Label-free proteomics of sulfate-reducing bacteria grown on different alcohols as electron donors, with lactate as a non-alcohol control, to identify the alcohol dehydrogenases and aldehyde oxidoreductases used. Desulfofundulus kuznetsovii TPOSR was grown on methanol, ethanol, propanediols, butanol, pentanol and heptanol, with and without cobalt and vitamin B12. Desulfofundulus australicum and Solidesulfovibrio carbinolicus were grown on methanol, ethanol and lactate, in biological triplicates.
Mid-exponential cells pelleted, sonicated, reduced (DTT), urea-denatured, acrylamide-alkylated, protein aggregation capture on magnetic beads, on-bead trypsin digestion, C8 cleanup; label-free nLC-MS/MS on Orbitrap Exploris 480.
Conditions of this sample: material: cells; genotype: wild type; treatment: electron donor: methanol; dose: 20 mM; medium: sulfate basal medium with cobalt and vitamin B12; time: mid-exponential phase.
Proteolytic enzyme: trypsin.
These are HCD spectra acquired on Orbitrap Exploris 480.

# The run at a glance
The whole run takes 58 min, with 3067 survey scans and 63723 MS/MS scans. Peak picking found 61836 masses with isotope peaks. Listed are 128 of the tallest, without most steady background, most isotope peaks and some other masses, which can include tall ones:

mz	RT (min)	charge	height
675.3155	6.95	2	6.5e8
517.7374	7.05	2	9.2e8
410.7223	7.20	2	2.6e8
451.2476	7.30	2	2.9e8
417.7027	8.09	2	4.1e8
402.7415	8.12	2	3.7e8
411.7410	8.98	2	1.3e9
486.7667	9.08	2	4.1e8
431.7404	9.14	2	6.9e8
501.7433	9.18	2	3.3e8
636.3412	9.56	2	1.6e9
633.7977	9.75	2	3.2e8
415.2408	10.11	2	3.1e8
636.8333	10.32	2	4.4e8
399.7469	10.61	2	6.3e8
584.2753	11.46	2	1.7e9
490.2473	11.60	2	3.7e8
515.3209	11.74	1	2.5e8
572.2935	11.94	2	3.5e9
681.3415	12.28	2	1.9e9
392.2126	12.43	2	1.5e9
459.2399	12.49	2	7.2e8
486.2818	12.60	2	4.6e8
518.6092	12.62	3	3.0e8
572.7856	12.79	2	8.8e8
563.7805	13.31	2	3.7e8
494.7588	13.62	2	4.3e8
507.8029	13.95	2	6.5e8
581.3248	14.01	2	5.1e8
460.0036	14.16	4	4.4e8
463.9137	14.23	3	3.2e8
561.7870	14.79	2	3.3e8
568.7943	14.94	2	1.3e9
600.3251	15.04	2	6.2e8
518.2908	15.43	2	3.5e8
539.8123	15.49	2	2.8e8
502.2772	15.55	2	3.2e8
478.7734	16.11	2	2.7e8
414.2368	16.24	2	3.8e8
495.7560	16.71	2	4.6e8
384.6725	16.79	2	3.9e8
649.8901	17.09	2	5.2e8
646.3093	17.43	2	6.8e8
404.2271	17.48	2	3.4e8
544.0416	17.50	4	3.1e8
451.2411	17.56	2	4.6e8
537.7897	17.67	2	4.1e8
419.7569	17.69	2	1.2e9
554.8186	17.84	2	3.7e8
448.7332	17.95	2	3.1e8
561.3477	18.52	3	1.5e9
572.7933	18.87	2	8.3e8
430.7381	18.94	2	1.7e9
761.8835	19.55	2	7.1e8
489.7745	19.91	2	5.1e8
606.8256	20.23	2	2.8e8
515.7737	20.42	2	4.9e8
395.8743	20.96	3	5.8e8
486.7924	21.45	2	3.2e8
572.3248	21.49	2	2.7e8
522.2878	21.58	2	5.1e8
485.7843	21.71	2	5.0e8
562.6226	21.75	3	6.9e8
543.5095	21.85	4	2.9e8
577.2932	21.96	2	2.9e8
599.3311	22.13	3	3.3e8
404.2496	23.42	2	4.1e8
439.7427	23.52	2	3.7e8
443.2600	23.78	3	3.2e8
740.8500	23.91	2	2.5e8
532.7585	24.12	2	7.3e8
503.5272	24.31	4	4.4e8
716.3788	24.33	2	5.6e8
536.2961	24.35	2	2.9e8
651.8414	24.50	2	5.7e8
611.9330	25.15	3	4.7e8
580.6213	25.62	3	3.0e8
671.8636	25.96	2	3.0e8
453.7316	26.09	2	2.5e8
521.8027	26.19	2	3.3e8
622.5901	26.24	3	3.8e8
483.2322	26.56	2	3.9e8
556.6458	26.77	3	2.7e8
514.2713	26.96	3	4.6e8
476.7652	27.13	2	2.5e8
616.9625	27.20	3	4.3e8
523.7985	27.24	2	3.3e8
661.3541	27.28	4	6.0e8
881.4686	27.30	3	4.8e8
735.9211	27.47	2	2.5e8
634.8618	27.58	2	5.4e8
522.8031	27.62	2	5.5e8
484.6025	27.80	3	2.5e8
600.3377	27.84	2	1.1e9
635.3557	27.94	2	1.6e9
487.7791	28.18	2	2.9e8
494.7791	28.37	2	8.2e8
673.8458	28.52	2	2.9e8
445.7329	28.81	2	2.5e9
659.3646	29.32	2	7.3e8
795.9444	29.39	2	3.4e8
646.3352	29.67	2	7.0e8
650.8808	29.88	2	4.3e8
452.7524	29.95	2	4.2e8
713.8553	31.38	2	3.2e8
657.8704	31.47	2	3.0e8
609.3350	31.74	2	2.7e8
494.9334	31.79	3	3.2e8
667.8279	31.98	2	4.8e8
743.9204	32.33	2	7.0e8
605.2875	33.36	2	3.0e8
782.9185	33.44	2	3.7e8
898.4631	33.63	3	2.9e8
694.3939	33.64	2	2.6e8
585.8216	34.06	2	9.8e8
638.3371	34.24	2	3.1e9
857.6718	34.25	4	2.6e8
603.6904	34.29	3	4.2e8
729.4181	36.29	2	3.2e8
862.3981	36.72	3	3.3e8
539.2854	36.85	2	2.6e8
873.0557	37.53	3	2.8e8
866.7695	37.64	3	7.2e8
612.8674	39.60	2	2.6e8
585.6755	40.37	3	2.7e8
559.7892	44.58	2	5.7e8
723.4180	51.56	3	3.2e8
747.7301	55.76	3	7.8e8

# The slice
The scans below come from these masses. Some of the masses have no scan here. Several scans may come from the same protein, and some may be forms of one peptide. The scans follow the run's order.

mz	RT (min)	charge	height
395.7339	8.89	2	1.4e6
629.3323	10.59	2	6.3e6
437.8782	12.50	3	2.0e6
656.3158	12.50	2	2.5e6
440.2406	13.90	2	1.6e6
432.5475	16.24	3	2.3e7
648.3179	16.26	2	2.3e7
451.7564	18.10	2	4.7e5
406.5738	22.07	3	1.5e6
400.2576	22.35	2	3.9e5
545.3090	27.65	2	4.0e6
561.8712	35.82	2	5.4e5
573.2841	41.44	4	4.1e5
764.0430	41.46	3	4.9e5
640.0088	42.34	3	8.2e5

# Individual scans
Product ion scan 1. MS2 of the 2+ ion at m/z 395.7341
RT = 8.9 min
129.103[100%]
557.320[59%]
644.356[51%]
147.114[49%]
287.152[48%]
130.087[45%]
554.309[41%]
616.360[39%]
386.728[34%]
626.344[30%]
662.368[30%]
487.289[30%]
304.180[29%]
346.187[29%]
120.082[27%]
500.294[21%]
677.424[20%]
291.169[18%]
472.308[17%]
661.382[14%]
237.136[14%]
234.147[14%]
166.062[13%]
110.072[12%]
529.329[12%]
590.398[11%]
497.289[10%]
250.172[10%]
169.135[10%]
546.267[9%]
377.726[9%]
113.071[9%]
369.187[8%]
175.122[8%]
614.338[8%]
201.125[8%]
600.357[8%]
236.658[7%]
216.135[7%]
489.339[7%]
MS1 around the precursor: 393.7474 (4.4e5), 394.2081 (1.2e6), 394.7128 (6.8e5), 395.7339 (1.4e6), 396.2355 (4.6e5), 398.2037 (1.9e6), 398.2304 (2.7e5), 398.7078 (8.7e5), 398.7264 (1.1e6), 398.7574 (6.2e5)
Possible sequences:
#1 FRPVGSK (fairly confident)
From: Fis family transcriptional regulator (C3Y92_19545, A0A4V0YRC4, Solidesulfovibrio carbinolicus)
Fragment assignments: 147.11 y1; 234.15 y2; 291.17 y3; 487.29 y5; 304.18 b2; 500.29 b4; 557.32 b5; 644.36 b6; 129.10 y1-H2O; 130.09 y1-NH3; 216.14 y2-H2O; 287.15 b2-NH3; 626.34 b6-H2O; 472.31 a4; 529.33 a5; 616.36 a6; 386.73 parent-H2O^2; 120.08 F immonium

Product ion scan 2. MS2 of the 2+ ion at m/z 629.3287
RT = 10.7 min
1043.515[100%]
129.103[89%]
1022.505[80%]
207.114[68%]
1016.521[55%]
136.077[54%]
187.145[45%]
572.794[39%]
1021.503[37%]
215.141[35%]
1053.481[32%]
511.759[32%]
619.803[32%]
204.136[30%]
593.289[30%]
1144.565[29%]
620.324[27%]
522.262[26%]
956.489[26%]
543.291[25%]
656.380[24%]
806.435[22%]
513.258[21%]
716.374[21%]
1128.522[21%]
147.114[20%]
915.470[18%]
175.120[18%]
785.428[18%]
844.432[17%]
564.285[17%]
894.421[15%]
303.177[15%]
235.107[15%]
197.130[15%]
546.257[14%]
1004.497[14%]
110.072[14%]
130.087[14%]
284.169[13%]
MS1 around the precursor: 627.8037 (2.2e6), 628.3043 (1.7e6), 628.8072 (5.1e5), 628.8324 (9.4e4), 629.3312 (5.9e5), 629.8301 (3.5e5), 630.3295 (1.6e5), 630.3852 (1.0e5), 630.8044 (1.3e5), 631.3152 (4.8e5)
Possible sequences:
#1 ITSGNELTSAHK (confident)
From: Peptidase (C3Y92_13140, A0A4P6I2Q2, Solidesulfovibrio carbinolicus)
Fragment assignments: 147.11 y1; 284.17 y2; 543.29 y5; 656.38 y6; 785.43 y7; 956.49 y9; 1043.52 y10; 522.26 y10^2; 1144.57 y11; 572.79 y11^2; 215.14 b2; 129.10 y1-H2O; 130.09 y1-NH3; 513.26 y10-H2O^2; 564.29 y11-NH3^2; 197.13 b2-H2O; 187.15 a2; 620.32 parent-H2O^2; 110.07 H immonium

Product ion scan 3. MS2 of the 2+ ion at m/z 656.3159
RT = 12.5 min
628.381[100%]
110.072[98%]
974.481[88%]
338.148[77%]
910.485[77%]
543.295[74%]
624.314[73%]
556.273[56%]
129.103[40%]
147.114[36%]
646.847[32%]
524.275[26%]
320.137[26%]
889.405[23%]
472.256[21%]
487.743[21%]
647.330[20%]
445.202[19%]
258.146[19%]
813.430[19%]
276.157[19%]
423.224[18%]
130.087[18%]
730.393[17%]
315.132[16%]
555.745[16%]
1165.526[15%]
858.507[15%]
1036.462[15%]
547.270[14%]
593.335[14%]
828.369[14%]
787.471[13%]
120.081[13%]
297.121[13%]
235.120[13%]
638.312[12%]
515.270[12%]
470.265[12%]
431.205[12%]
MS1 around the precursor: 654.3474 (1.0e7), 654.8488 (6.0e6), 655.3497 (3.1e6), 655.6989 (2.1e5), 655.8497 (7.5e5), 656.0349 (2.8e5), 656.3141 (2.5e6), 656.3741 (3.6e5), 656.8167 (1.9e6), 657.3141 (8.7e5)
Possible sequences:
#1 AEHPM(+15.99)HGLFEK (confident)
From: Cytoplasmic protein (C3Y92_08015, A0A4P6I0E6, Solidesulfovibrio carbinolicus)
Fragment assignments: 147.11 y1; 276.16 y2; 423.22 y3; 593.34 y5; 730.39 y6; 974.48 y8; 487.74 y8^2; 556.27 y9^2; 338.15 b3; 889.41 b8; 445.20 b8^2; 1036.46 b9; 1165.53 b10; 129.10 y1-H2O; 130.09 y1-NH3; 258.15 y2-H2O; 813.43 y7-CH4SO; 910.49 y8-CH4SO; 524.28 y9-CH4SO^2; 547.27 y9-H2O^2; 320.14 b3-H2O; 624.31 parent-CH4SO^2; 235.12 internal HP; 110.07 H immonium; 120.08 F immonium

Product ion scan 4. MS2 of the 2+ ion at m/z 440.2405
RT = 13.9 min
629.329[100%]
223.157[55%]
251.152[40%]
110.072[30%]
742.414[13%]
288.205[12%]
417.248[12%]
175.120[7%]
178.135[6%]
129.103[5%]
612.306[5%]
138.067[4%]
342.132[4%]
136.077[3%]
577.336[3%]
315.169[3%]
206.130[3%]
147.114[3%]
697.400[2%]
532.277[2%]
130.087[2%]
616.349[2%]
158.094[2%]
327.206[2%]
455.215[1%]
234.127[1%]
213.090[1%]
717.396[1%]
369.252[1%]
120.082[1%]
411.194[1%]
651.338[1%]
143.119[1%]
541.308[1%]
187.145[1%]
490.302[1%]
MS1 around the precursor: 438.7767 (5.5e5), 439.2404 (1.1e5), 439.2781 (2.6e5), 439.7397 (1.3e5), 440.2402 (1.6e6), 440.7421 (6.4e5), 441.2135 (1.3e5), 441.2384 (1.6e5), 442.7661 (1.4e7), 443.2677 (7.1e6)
Possible sequences:
#1 HLPDEIR (confident)
From: Fis family transcriptional regulator (C3Y92_19545, A0A4V0YRC4, Solidesulfovibrio carbinolicus)
Fragment assignments: 175.12 y1; 288.21 y2; 417.25 y3; 532.28 y4; 629.33 y5; 315.17 y5^2; 742.41 y6; 251.15 b2; 158.09 y1-NH3; 612.31 y5-NH3; 223.16 a2; 213.09 internal PD; 342.13 internal PDE; 455.22 internal LPDE; 110.07 H immonium

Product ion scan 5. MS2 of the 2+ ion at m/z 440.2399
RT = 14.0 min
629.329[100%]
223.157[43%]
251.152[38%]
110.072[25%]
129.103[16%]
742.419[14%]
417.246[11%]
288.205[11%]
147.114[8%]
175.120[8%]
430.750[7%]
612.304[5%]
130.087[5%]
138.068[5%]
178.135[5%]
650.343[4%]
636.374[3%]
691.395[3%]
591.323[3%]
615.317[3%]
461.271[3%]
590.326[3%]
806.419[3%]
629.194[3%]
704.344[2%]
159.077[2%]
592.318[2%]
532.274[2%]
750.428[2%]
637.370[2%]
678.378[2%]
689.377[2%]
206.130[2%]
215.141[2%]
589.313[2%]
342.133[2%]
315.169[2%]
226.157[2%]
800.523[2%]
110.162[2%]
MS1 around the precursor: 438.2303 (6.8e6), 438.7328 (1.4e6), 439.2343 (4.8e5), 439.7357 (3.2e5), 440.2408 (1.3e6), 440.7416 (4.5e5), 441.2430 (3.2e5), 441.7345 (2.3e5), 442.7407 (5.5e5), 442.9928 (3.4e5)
Same precursor as scan 4 and at about the same time. Recurring here: that scan's b2, y1, y2, y3, y4, y5, y5^2 and y6.
Possible sequences:
#1 HLPDEIR (confident)
From: Fis family transcriptional regulator (C3Y92_19545, A0A4V0YRC4, Solidesulfovibrio carbinolicus)
Fragment assignments: 175.12 y1; 288.21 y2; 417.25 y3; 532.27 y4; 629.33 y5; 315.17 y5^2; 742.42 y6; 251.15 b2; 612.30 y5-NH3; 223.16 a2; 342.13 internal PDE; 110.07 H immonium

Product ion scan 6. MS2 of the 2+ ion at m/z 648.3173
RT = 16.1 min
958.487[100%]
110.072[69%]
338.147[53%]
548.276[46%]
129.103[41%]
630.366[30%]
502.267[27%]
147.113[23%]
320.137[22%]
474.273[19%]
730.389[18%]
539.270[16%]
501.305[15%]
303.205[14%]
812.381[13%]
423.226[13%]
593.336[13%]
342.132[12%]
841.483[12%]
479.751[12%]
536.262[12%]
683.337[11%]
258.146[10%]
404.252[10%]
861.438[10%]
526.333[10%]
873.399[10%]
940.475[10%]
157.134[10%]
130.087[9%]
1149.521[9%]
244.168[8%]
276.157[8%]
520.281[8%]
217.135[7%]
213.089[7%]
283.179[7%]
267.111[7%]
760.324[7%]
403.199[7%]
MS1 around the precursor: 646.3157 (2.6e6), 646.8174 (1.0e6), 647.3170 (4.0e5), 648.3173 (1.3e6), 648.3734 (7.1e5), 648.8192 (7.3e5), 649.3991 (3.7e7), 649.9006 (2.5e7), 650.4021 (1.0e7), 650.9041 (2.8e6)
Against scan 3, the neutral mass is about 16.00 Da lighter. The peaks in common include scan 3's b3, y1, y2, y3, y5 and y6. Shifted by that mass, divided by the ion's charge: that scan's b8 to 873.40, b10 to 1149.52, y8 to 958.49, y8^2 to 479.75, y9^2 to 548.28.
Possible sequences:
#1 AEHPMHGLFEK (confident)
From: Cytoplasmic protein (C3Y92_08015, A0A4P6I0E6, Solidesulfovibrio carbinolicus)
Fragment assignments: 147.11 y1; 276.16 y2; 423.23 y3; 593.34 y5; 730.39 y6; 861.44 y7; 958.49 y8; 479.75 y8^2; 548.28 y9^2; 338.15 b3; 760.32 b7; 873.40 b8; 1149.52 b10; 129.10 y1-H2O; 130.09 y1-NH3; 258.15 y2-H2O; 940.48 y8-H2O; 539.27 y9-H2O^2; 320.14 b3-H2O; 267.11 internal EH; 683.34 internal PMHGLF; 110.07 H immonium

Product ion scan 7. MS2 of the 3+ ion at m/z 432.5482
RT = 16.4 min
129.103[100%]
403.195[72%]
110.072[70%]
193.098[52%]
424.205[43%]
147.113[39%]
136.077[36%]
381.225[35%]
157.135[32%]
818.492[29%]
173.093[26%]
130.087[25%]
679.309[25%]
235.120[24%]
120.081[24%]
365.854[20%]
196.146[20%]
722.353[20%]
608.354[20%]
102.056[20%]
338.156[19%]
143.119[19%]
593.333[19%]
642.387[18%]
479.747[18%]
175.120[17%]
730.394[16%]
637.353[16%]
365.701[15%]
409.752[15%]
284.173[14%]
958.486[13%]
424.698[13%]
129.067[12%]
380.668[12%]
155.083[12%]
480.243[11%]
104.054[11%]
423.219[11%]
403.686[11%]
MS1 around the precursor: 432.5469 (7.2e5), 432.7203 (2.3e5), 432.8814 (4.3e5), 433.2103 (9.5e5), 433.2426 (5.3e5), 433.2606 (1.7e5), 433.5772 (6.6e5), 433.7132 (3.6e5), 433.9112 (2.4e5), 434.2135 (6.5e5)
Same neutral mass as scan 6, in a different charge state and at about the same time. Recurring here: scan 6's y1, y5, y6, y8 and y8^2.
Possible sequences:
#1 AEHPMHGLFEK (confident)
From: Cytoplasmic protein (C3Y92_08015, A0A4P6I0E6, Solidesulfovibrio carbinolicus)
Fragment assignments: 147.11 y1; 593.33 y5; 730.39 y6; 365.70 y6^2; 958.49 y8; 479.75 y8^2; 365.85 y9^3; 380.67 b7^2; 129.10 y1-H2O; 130.09 y1-NH3; 173.09 a2; 102.06 E immonium; 104.05 M immonium; 110.07 H immonium; 120.08 F immonium

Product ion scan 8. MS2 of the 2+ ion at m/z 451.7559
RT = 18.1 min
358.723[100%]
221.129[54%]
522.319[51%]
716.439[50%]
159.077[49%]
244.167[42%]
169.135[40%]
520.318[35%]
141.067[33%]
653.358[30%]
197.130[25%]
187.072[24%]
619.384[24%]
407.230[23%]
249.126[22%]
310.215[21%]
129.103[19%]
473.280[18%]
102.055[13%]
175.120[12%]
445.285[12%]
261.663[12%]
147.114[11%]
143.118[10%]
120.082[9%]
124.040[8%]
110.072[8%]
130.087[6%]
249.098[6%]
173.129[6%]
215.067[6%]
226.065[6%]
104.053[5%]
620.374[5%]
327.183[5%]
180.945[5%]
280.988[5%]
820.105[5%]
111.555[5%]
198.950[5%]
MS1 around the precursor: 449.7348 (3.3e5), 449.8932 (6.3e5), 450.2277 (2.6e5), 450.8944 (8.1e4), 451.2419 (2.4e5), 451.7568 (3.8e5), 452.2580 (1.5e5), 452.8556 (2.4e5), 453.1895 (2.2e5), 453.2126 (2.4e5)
Possible sequences:
#1 GEPVLYPK (confident)
From: Fis family transcriptional regulator (C3Y92_19545, A0A4V0YRC4, Solidesulfovibrio carbinolicus)
Fragment assignments: 147.11 y1; 244.17 y2; 407.23 y3; 520.32 y4; 619.38 y5; 716.44 y6; 358.72 y6^2; 187.07 b2; 129.10 y1-H2O; 130.09 y1-NH3; 159.08 a2; 169.14 internal PV-CO; 197.13 internal PV; 310.22 internal PVL; 473.28 internal PVLY; 102.06 E immonium

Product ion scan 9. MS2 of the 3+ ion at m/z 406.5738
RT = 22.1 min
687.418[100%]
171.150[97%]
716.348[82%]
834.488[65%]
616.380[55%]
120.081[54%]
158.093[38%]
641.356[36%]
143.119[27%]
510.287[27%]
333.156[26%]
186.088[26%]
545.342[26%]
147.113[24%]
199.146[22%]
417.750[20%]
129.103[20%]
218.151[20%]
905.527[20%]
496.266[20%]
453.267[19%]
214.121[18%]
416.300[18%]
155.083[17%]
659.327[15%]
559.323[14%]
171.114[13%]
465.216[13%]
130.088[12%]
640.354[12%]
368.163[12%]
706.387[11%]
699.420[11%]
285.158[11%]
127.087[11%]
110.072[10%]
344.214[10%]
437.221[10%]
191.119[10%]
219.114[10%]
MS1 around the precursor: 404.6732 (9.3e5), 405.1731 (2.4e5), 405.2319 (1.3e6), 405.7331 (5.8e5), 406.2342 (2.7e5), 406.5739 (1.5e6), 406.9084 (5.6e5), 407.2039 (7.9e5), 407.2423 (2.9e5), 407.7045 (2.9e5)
Possible sequences:
#1 VVNAFAAELRK (confident)
From: Peptidase (C3Y92_13140, A0A4P6I2Q2, Solidesulfovibrio carbinolicus)
Fragment assignments: 147.11 y1; 416.30 y3; 545.34 y4; 616.38 y5; 687.42 y6; 344.21 y6^2; 834.49 y7; 417.75 y7^2; 905.53 y8; 453.27 y8^2; 510.29 y9^2; 199.15 b2; 129.10 y1-H2O; 130.09 y1-NH3; 171.15 a2; 158.09 internal NA-CO; 186.09 internal NA; 191.12 internal AF-CO; 214.12 internal VN; 219.11 internal AF; 285.16 internal VNA; 333.16 internal NAF; 120.08 F immonium

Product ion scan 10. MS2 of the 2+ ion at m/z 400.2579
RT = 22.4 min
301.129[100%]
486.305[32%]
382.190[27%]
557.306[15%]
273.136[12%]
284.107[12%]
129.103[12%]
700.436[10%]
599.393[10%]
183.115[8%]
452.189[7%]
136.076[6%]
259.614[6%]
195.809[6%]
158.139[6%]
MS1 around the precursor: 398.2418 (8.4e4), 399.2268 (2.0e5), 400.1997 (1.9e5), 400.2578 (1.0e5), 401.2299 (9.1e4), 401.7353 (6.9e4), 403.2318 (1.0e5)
Possible sequences:
#1 VTLPLTR (confident)
From: Fis family transcriptional regulator (C3Y92_19545, A0A4V0YRC4, Solidesulfovibrio carbinolicus)
Fragment assignments: 486.31 y4; 599.39 y5; 700.44 y6; 183.12 b2-H2O

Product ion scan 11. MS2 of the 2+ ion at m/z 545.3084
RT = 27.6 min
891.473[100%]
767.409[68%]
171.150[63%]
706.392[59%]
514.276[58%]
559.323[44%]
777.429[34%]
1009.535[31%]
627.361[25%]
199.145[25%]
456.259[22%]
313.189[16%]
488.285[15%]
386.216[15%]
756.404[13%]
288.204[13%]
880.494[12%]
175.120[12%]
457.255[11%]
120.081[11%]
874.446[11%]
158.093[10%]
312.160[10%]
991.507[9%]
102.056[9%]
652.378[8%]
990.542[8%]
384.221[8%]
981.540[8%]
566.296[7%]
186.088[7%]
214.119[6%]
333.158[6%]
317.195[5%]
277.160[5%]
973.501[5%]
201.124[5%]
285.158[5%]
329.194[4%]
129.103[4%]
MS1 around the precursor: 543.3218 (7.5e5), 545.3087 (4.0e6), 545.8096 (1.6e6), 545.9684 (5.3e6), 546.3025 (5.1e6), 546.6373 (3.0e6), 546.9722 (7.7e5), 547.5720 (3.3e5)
Relative to scan 9, the neutral mass is about 128.10 Da lighter. Shared peaks include that scan's b2. Shifted by that mass: that scan's y3 to 288.20 (y2 here), y5 to 488.29 (y4 here), y6 to 559.32 (y5 here), y7 to 706.39 (y6 here), y8 to 777.43 (y7 here).
Possible sequences:
#1 VVNAFAAELR (confident)
From: Peptidase (C3Y92_13140, A0A4P6I2Q2, Solidesulfovibrio carbinolicus)
Fragment assignments: 175.12 y1; 288.20 y2; 488.29 y4; 559.32 y5; 706.39 y6; 777.43 y7; 891.47 y8; 990.54 y9; 199.15 b2; 313.19 b3; 158.09 y1-NH3; 874.45 y8-NH3; 171.15 a2; 186.09 internal NA; 214.12 internal VN; 285.16 internal VNA; 333.16 internal NAF; 102.06 E immonium; 120.08 F immonium
Probably mixed in: RGEIPVDIELGAGPGR, charge 3, m/z 545.97; its peaks: 329.19 y3; 386.22 y4; 456.26 b4; 457.26 y5; 514.28 y6; 627.36 y7; 652.38 b6; 756.40 y8; 767.41 b7; 880.49 b8; 1009.54 b9

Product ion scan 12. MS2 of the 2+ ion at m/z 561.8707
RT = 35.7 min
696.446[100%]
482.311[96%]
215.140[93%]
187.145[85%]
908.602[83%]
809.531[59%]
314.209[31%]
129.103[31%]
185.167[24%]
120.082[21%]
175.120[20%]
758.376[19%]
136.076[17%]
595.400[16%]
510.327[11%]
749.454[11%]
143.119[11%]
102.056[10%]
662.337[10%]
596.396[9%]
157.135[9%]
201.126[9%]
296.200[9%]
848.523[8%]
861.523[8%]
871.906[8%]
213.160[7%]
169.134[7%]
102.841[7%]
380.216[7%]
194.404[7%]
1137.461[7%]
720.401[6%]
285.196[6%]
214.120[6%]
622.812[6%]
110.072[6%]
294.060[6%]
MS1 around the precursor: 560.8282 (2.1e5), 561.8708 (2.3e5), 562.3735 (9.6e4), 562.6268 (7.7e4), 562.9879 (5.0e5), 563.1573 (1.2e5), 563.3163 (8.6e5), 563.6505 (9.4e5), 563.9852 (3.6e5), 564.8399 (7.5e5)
Possible sequences:
#1 TIVITLPPLR (confident)
From: Fis family transcriptional regulator (C3Y92_19545, A0A4V0YRC4, Solidesulfovibrio carbinolicus)
Fragment assignments: 175.12 y1; 482.31 y4; 595.40 y5; 696.45 y6; 809.53 y7; 908.60 y8; 215.14 b2; 314.21 b3; 296.20 b3-H2O; 510.33 b5-H2O; 187.15 a2; 185.17 internal IV-CO; 213.16 internal IV

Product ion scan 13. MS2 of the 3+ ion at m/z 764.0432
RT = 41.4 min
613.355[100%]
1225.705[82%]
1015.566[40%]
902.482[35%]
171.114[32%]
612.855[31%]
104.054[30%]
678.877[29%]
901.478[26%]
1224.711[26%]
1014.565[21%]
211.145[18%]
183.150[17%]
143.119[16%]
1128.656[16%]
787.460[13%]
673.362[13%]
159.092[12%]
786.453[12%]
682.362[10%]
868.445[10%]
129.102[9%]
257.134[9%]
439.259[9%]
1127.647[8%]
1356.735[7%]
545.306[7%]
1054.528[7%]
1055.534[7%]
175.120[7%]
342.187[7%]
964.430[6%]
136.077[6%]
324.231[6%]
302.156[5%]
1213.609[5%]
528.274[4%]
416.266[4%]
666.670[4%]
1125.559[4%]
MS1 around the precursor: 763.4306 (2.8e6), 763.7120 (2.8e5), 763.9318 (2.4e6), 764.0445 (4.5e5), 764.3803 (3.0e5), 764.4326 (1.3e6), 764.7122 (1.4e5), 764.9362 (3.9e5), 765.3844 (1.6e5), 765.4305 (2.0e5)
Possible sequences:
#1 YEKEDLADISAWWQEHLR at M+1 (fairly confident)
From: Peptidase (C3Y92_13140, A0A4P6I2Q2, Solidesulfovibrio carbinolicus)
Fragment assignments: 175.12 y1; 682.36 y5; 868.45 y6; 1054.53 y7; 1125.56 y8; 964.43 b8; 136.08 Y immonium; 159.09 W immonium; 1055.53 y7 iso1

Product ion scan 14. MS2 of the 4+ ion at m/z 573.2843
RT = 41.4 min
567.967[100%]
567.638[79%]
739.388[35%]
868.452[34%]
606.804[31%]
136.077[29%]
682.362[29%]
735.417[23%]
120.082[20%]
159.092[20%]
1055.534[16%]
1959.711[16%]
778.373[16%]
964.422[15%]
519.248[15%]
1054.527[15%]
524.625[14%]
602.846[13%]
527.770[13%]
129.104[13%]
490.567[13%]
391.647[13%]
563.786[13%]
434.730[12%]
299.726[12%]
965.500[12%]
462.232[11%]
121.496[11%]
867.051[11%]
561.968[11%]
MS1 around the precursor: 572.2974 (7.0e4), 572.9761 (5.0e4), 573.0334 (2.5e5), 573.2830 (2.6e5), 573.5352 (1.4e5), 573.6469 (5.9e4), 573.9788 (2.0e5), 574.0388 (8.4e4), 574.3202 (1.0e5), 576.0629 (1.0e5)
Possible sequences:
#1 YEKEDLADISAWWQEHLR at M+1 (fairly confident)
From: Peptidase (C3Y92_13140, A0A4P6I2Q2, Solidesulfovibrio carbinolicus)
Fragment assignments: 682.36 y5; 868.45 y6; 434.73 y6^2; 1054.53 y7; 527.77 y7^2; 606.80 y9^2; 778.37 b6; 964.42 b8; 519.25 y7-NH3^2; 136.08 Y immonium; 159.09 W immonium; 1055.53 y7 iso1

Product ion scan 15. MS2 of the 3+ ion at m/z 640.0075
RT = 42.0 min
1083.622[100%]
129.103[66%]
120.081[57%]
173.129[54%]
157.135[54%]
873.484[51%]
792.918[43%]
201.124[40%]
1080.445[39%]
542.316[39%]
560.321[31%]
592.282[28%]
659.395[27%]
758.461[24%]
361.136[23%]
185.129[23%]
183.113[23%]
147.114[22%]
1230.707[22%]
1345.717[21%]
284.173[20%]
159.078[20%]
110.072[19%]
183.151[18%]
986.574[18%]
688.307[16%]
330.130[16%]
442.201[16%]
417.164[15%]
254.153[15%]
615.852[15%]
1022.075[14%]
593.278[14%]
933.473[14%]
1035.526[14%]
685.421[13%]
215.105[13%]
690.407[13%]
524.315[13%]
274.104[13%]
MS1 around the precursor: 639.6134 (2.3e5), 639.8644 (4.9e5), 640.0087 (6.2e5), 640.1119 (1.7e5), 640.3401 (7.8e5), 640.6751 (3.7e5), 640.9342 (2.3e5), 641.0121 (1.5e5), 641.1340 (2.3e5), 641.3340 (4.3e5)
Possible sequences:
#1 ISASDVDFPIDVVLYHK (confident)
From: Peptidase (C3Y92_13140, A0A4P6I2Q2, Solidesulfovibrio carbinolicus)
Fragment assignments: 147.11 y1; 284.17 y2; 560.32 y4; 659.40 y5; 758.46 y6; 873.48 y7; 986.57 y8; 1083.62 y9; 542.32 y9^2; 1230.71 y10; 615.85 y10^2; 1345.72 y11; 201.12 b2; 688.31 b7; 129.10 y1-H2O; 183.11 b2-H2O; 254.15 b3-H2O; 173.13 a2; 159.08 internal SA; 215.11 internal DV; 274.10 internal ASD; 330.13 internal DVD; 361.14 internal SASD; 417.16 internal SDVD; 110.07 H immonium; 120.08 F immonium

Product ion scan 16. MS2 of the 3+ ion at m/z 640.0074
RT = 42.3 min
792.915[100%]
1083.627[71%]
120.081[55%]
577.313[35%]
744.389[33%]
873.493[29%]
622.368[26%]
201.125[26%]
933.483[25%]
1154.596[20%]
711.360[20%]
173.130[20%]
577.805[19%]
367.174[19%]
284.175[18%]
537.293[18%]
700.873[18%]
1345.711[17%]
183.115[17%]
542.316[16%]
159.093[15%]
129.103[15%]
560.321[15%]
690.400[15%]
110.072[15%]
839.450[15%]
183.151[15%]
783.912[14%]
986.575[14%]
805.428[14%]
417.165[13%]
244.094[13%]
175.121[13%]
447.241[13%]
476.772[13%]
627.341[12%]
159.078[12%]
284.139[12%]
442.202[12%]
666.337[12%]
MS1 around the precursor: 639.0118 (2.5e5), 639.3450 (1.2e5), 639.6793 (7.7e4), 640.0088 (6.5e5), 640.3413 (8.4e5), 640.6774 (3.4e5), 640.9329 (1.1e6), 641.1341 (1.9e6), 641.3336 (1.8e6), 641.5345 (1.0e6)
Same precursor as scan 15 and at about the same time. Recurring here: that scan's b2, y2, y4, y7, y8, y9, y9^2 and y11.
Possible sequences:
#1 ISASDVDFPIDVVLYHK (confident)
From: Peptidase (C3Y92_13140, A0A4P6I2Q2, Solidesulfovibrio carbinolicus)
Fragment assignments: 284.18 y2; 447.24 y3; 560.32 y4; 873.49 y7; 986.58 y8; 1083.63 y9; 542.32 y9^2; 1345.71 y11; 201.13 b2; 129.10 y1-H2O; 183.12 b2-H2O; 173.13 a2; 417.17 internal SDVD; 110.07 H immonium; 120.08 F immonium
Probably mixed in: HQTPLLDQLETGPWPSFVSDIKQEAAHR, charge 5, m/z 640.93; its peaks: 175.12 y1; 367.17 b3; 577.31 b5; 690.40 b6; 711.36 y6; 805.43 b7; 839.45 y7; 933.48 b8; 1154.60 y10

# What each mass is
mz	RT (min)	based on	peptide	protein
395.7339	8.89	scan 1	FRPVGSK	Fis family transcriptional regulator (A0A4V0YRC4)
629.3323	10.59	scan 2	ITSGNELTSAHK	Peptidase (A0A4P6I2Q2)
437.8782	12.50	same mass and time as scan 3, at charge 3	AEHPM(+15.99)HGLFEK	Cytoplasmic protein (A0A4P6I0E6)
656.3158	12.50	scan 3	AEHPM(+15.99)HGLFEK	Cytoplasmic protein (A0A4P6I0E6)
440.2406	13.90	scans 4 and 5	HLPDEIR	Fis family transcriptional regulator (A0A4V0YRC4)
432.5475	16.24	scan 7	AEHPMHGLFEK	Cytoplasmic protein (A0A4P6I0E6)
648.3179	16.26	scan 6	AEHPMHGLFEK	Cytoplasmic protein (A0A4P6I0E6)
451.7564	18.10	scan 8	GEPVLYPK	Fis family transcriptional regulator (A0A4V0YRC4)
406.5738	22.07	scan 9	VVNAFAAELRK	Peptidase (A0A4P6I2Q2)
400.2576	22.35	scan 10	VTLPLTR	Fis family transcriptional regulator (A0A4V0YRC4)
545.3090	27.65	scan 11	VVNAFAAELR	Peptidase (A0A4P6I2Q2)
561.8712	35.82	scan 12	TIVITLPPLR	Fis family transcriptional regulator (A0A4V0YRC4)
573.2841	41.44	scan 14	YEKEDLADISAWWQEHLR at M+1	Peptidase (A0A4P6I2Q2)
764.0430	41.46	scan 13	YEKEDLADISAWWQEHLR at M+1	Peptidase (A0A4P6I2Q2)
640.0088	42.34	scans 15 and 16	ISASDVDFPIDVVLYHK	Peptidase (A0A4P6I2Q2)

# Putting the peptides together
- Scans 1, 4, 5, 8, 10 and 12: 5 peptides of Fis family transcriptional regulator (C3Y92_19545, A0A4V0YRC4, Solidesulfovibrio carbinolicus). These scans cover residues 109-115, 258-264, 300-309 and 370-384 of its 469 residues.
- Scans 2, 9, 11, 13, 14, 15 and 16: 5 peptides of Peptidase (C3Y92_13140, A0A4P6I2Q2, Solidesulfovibrio carbinolicus). These scans cover residues 21-32, 78-88, 179-195 and 205-222 of its 254 residues.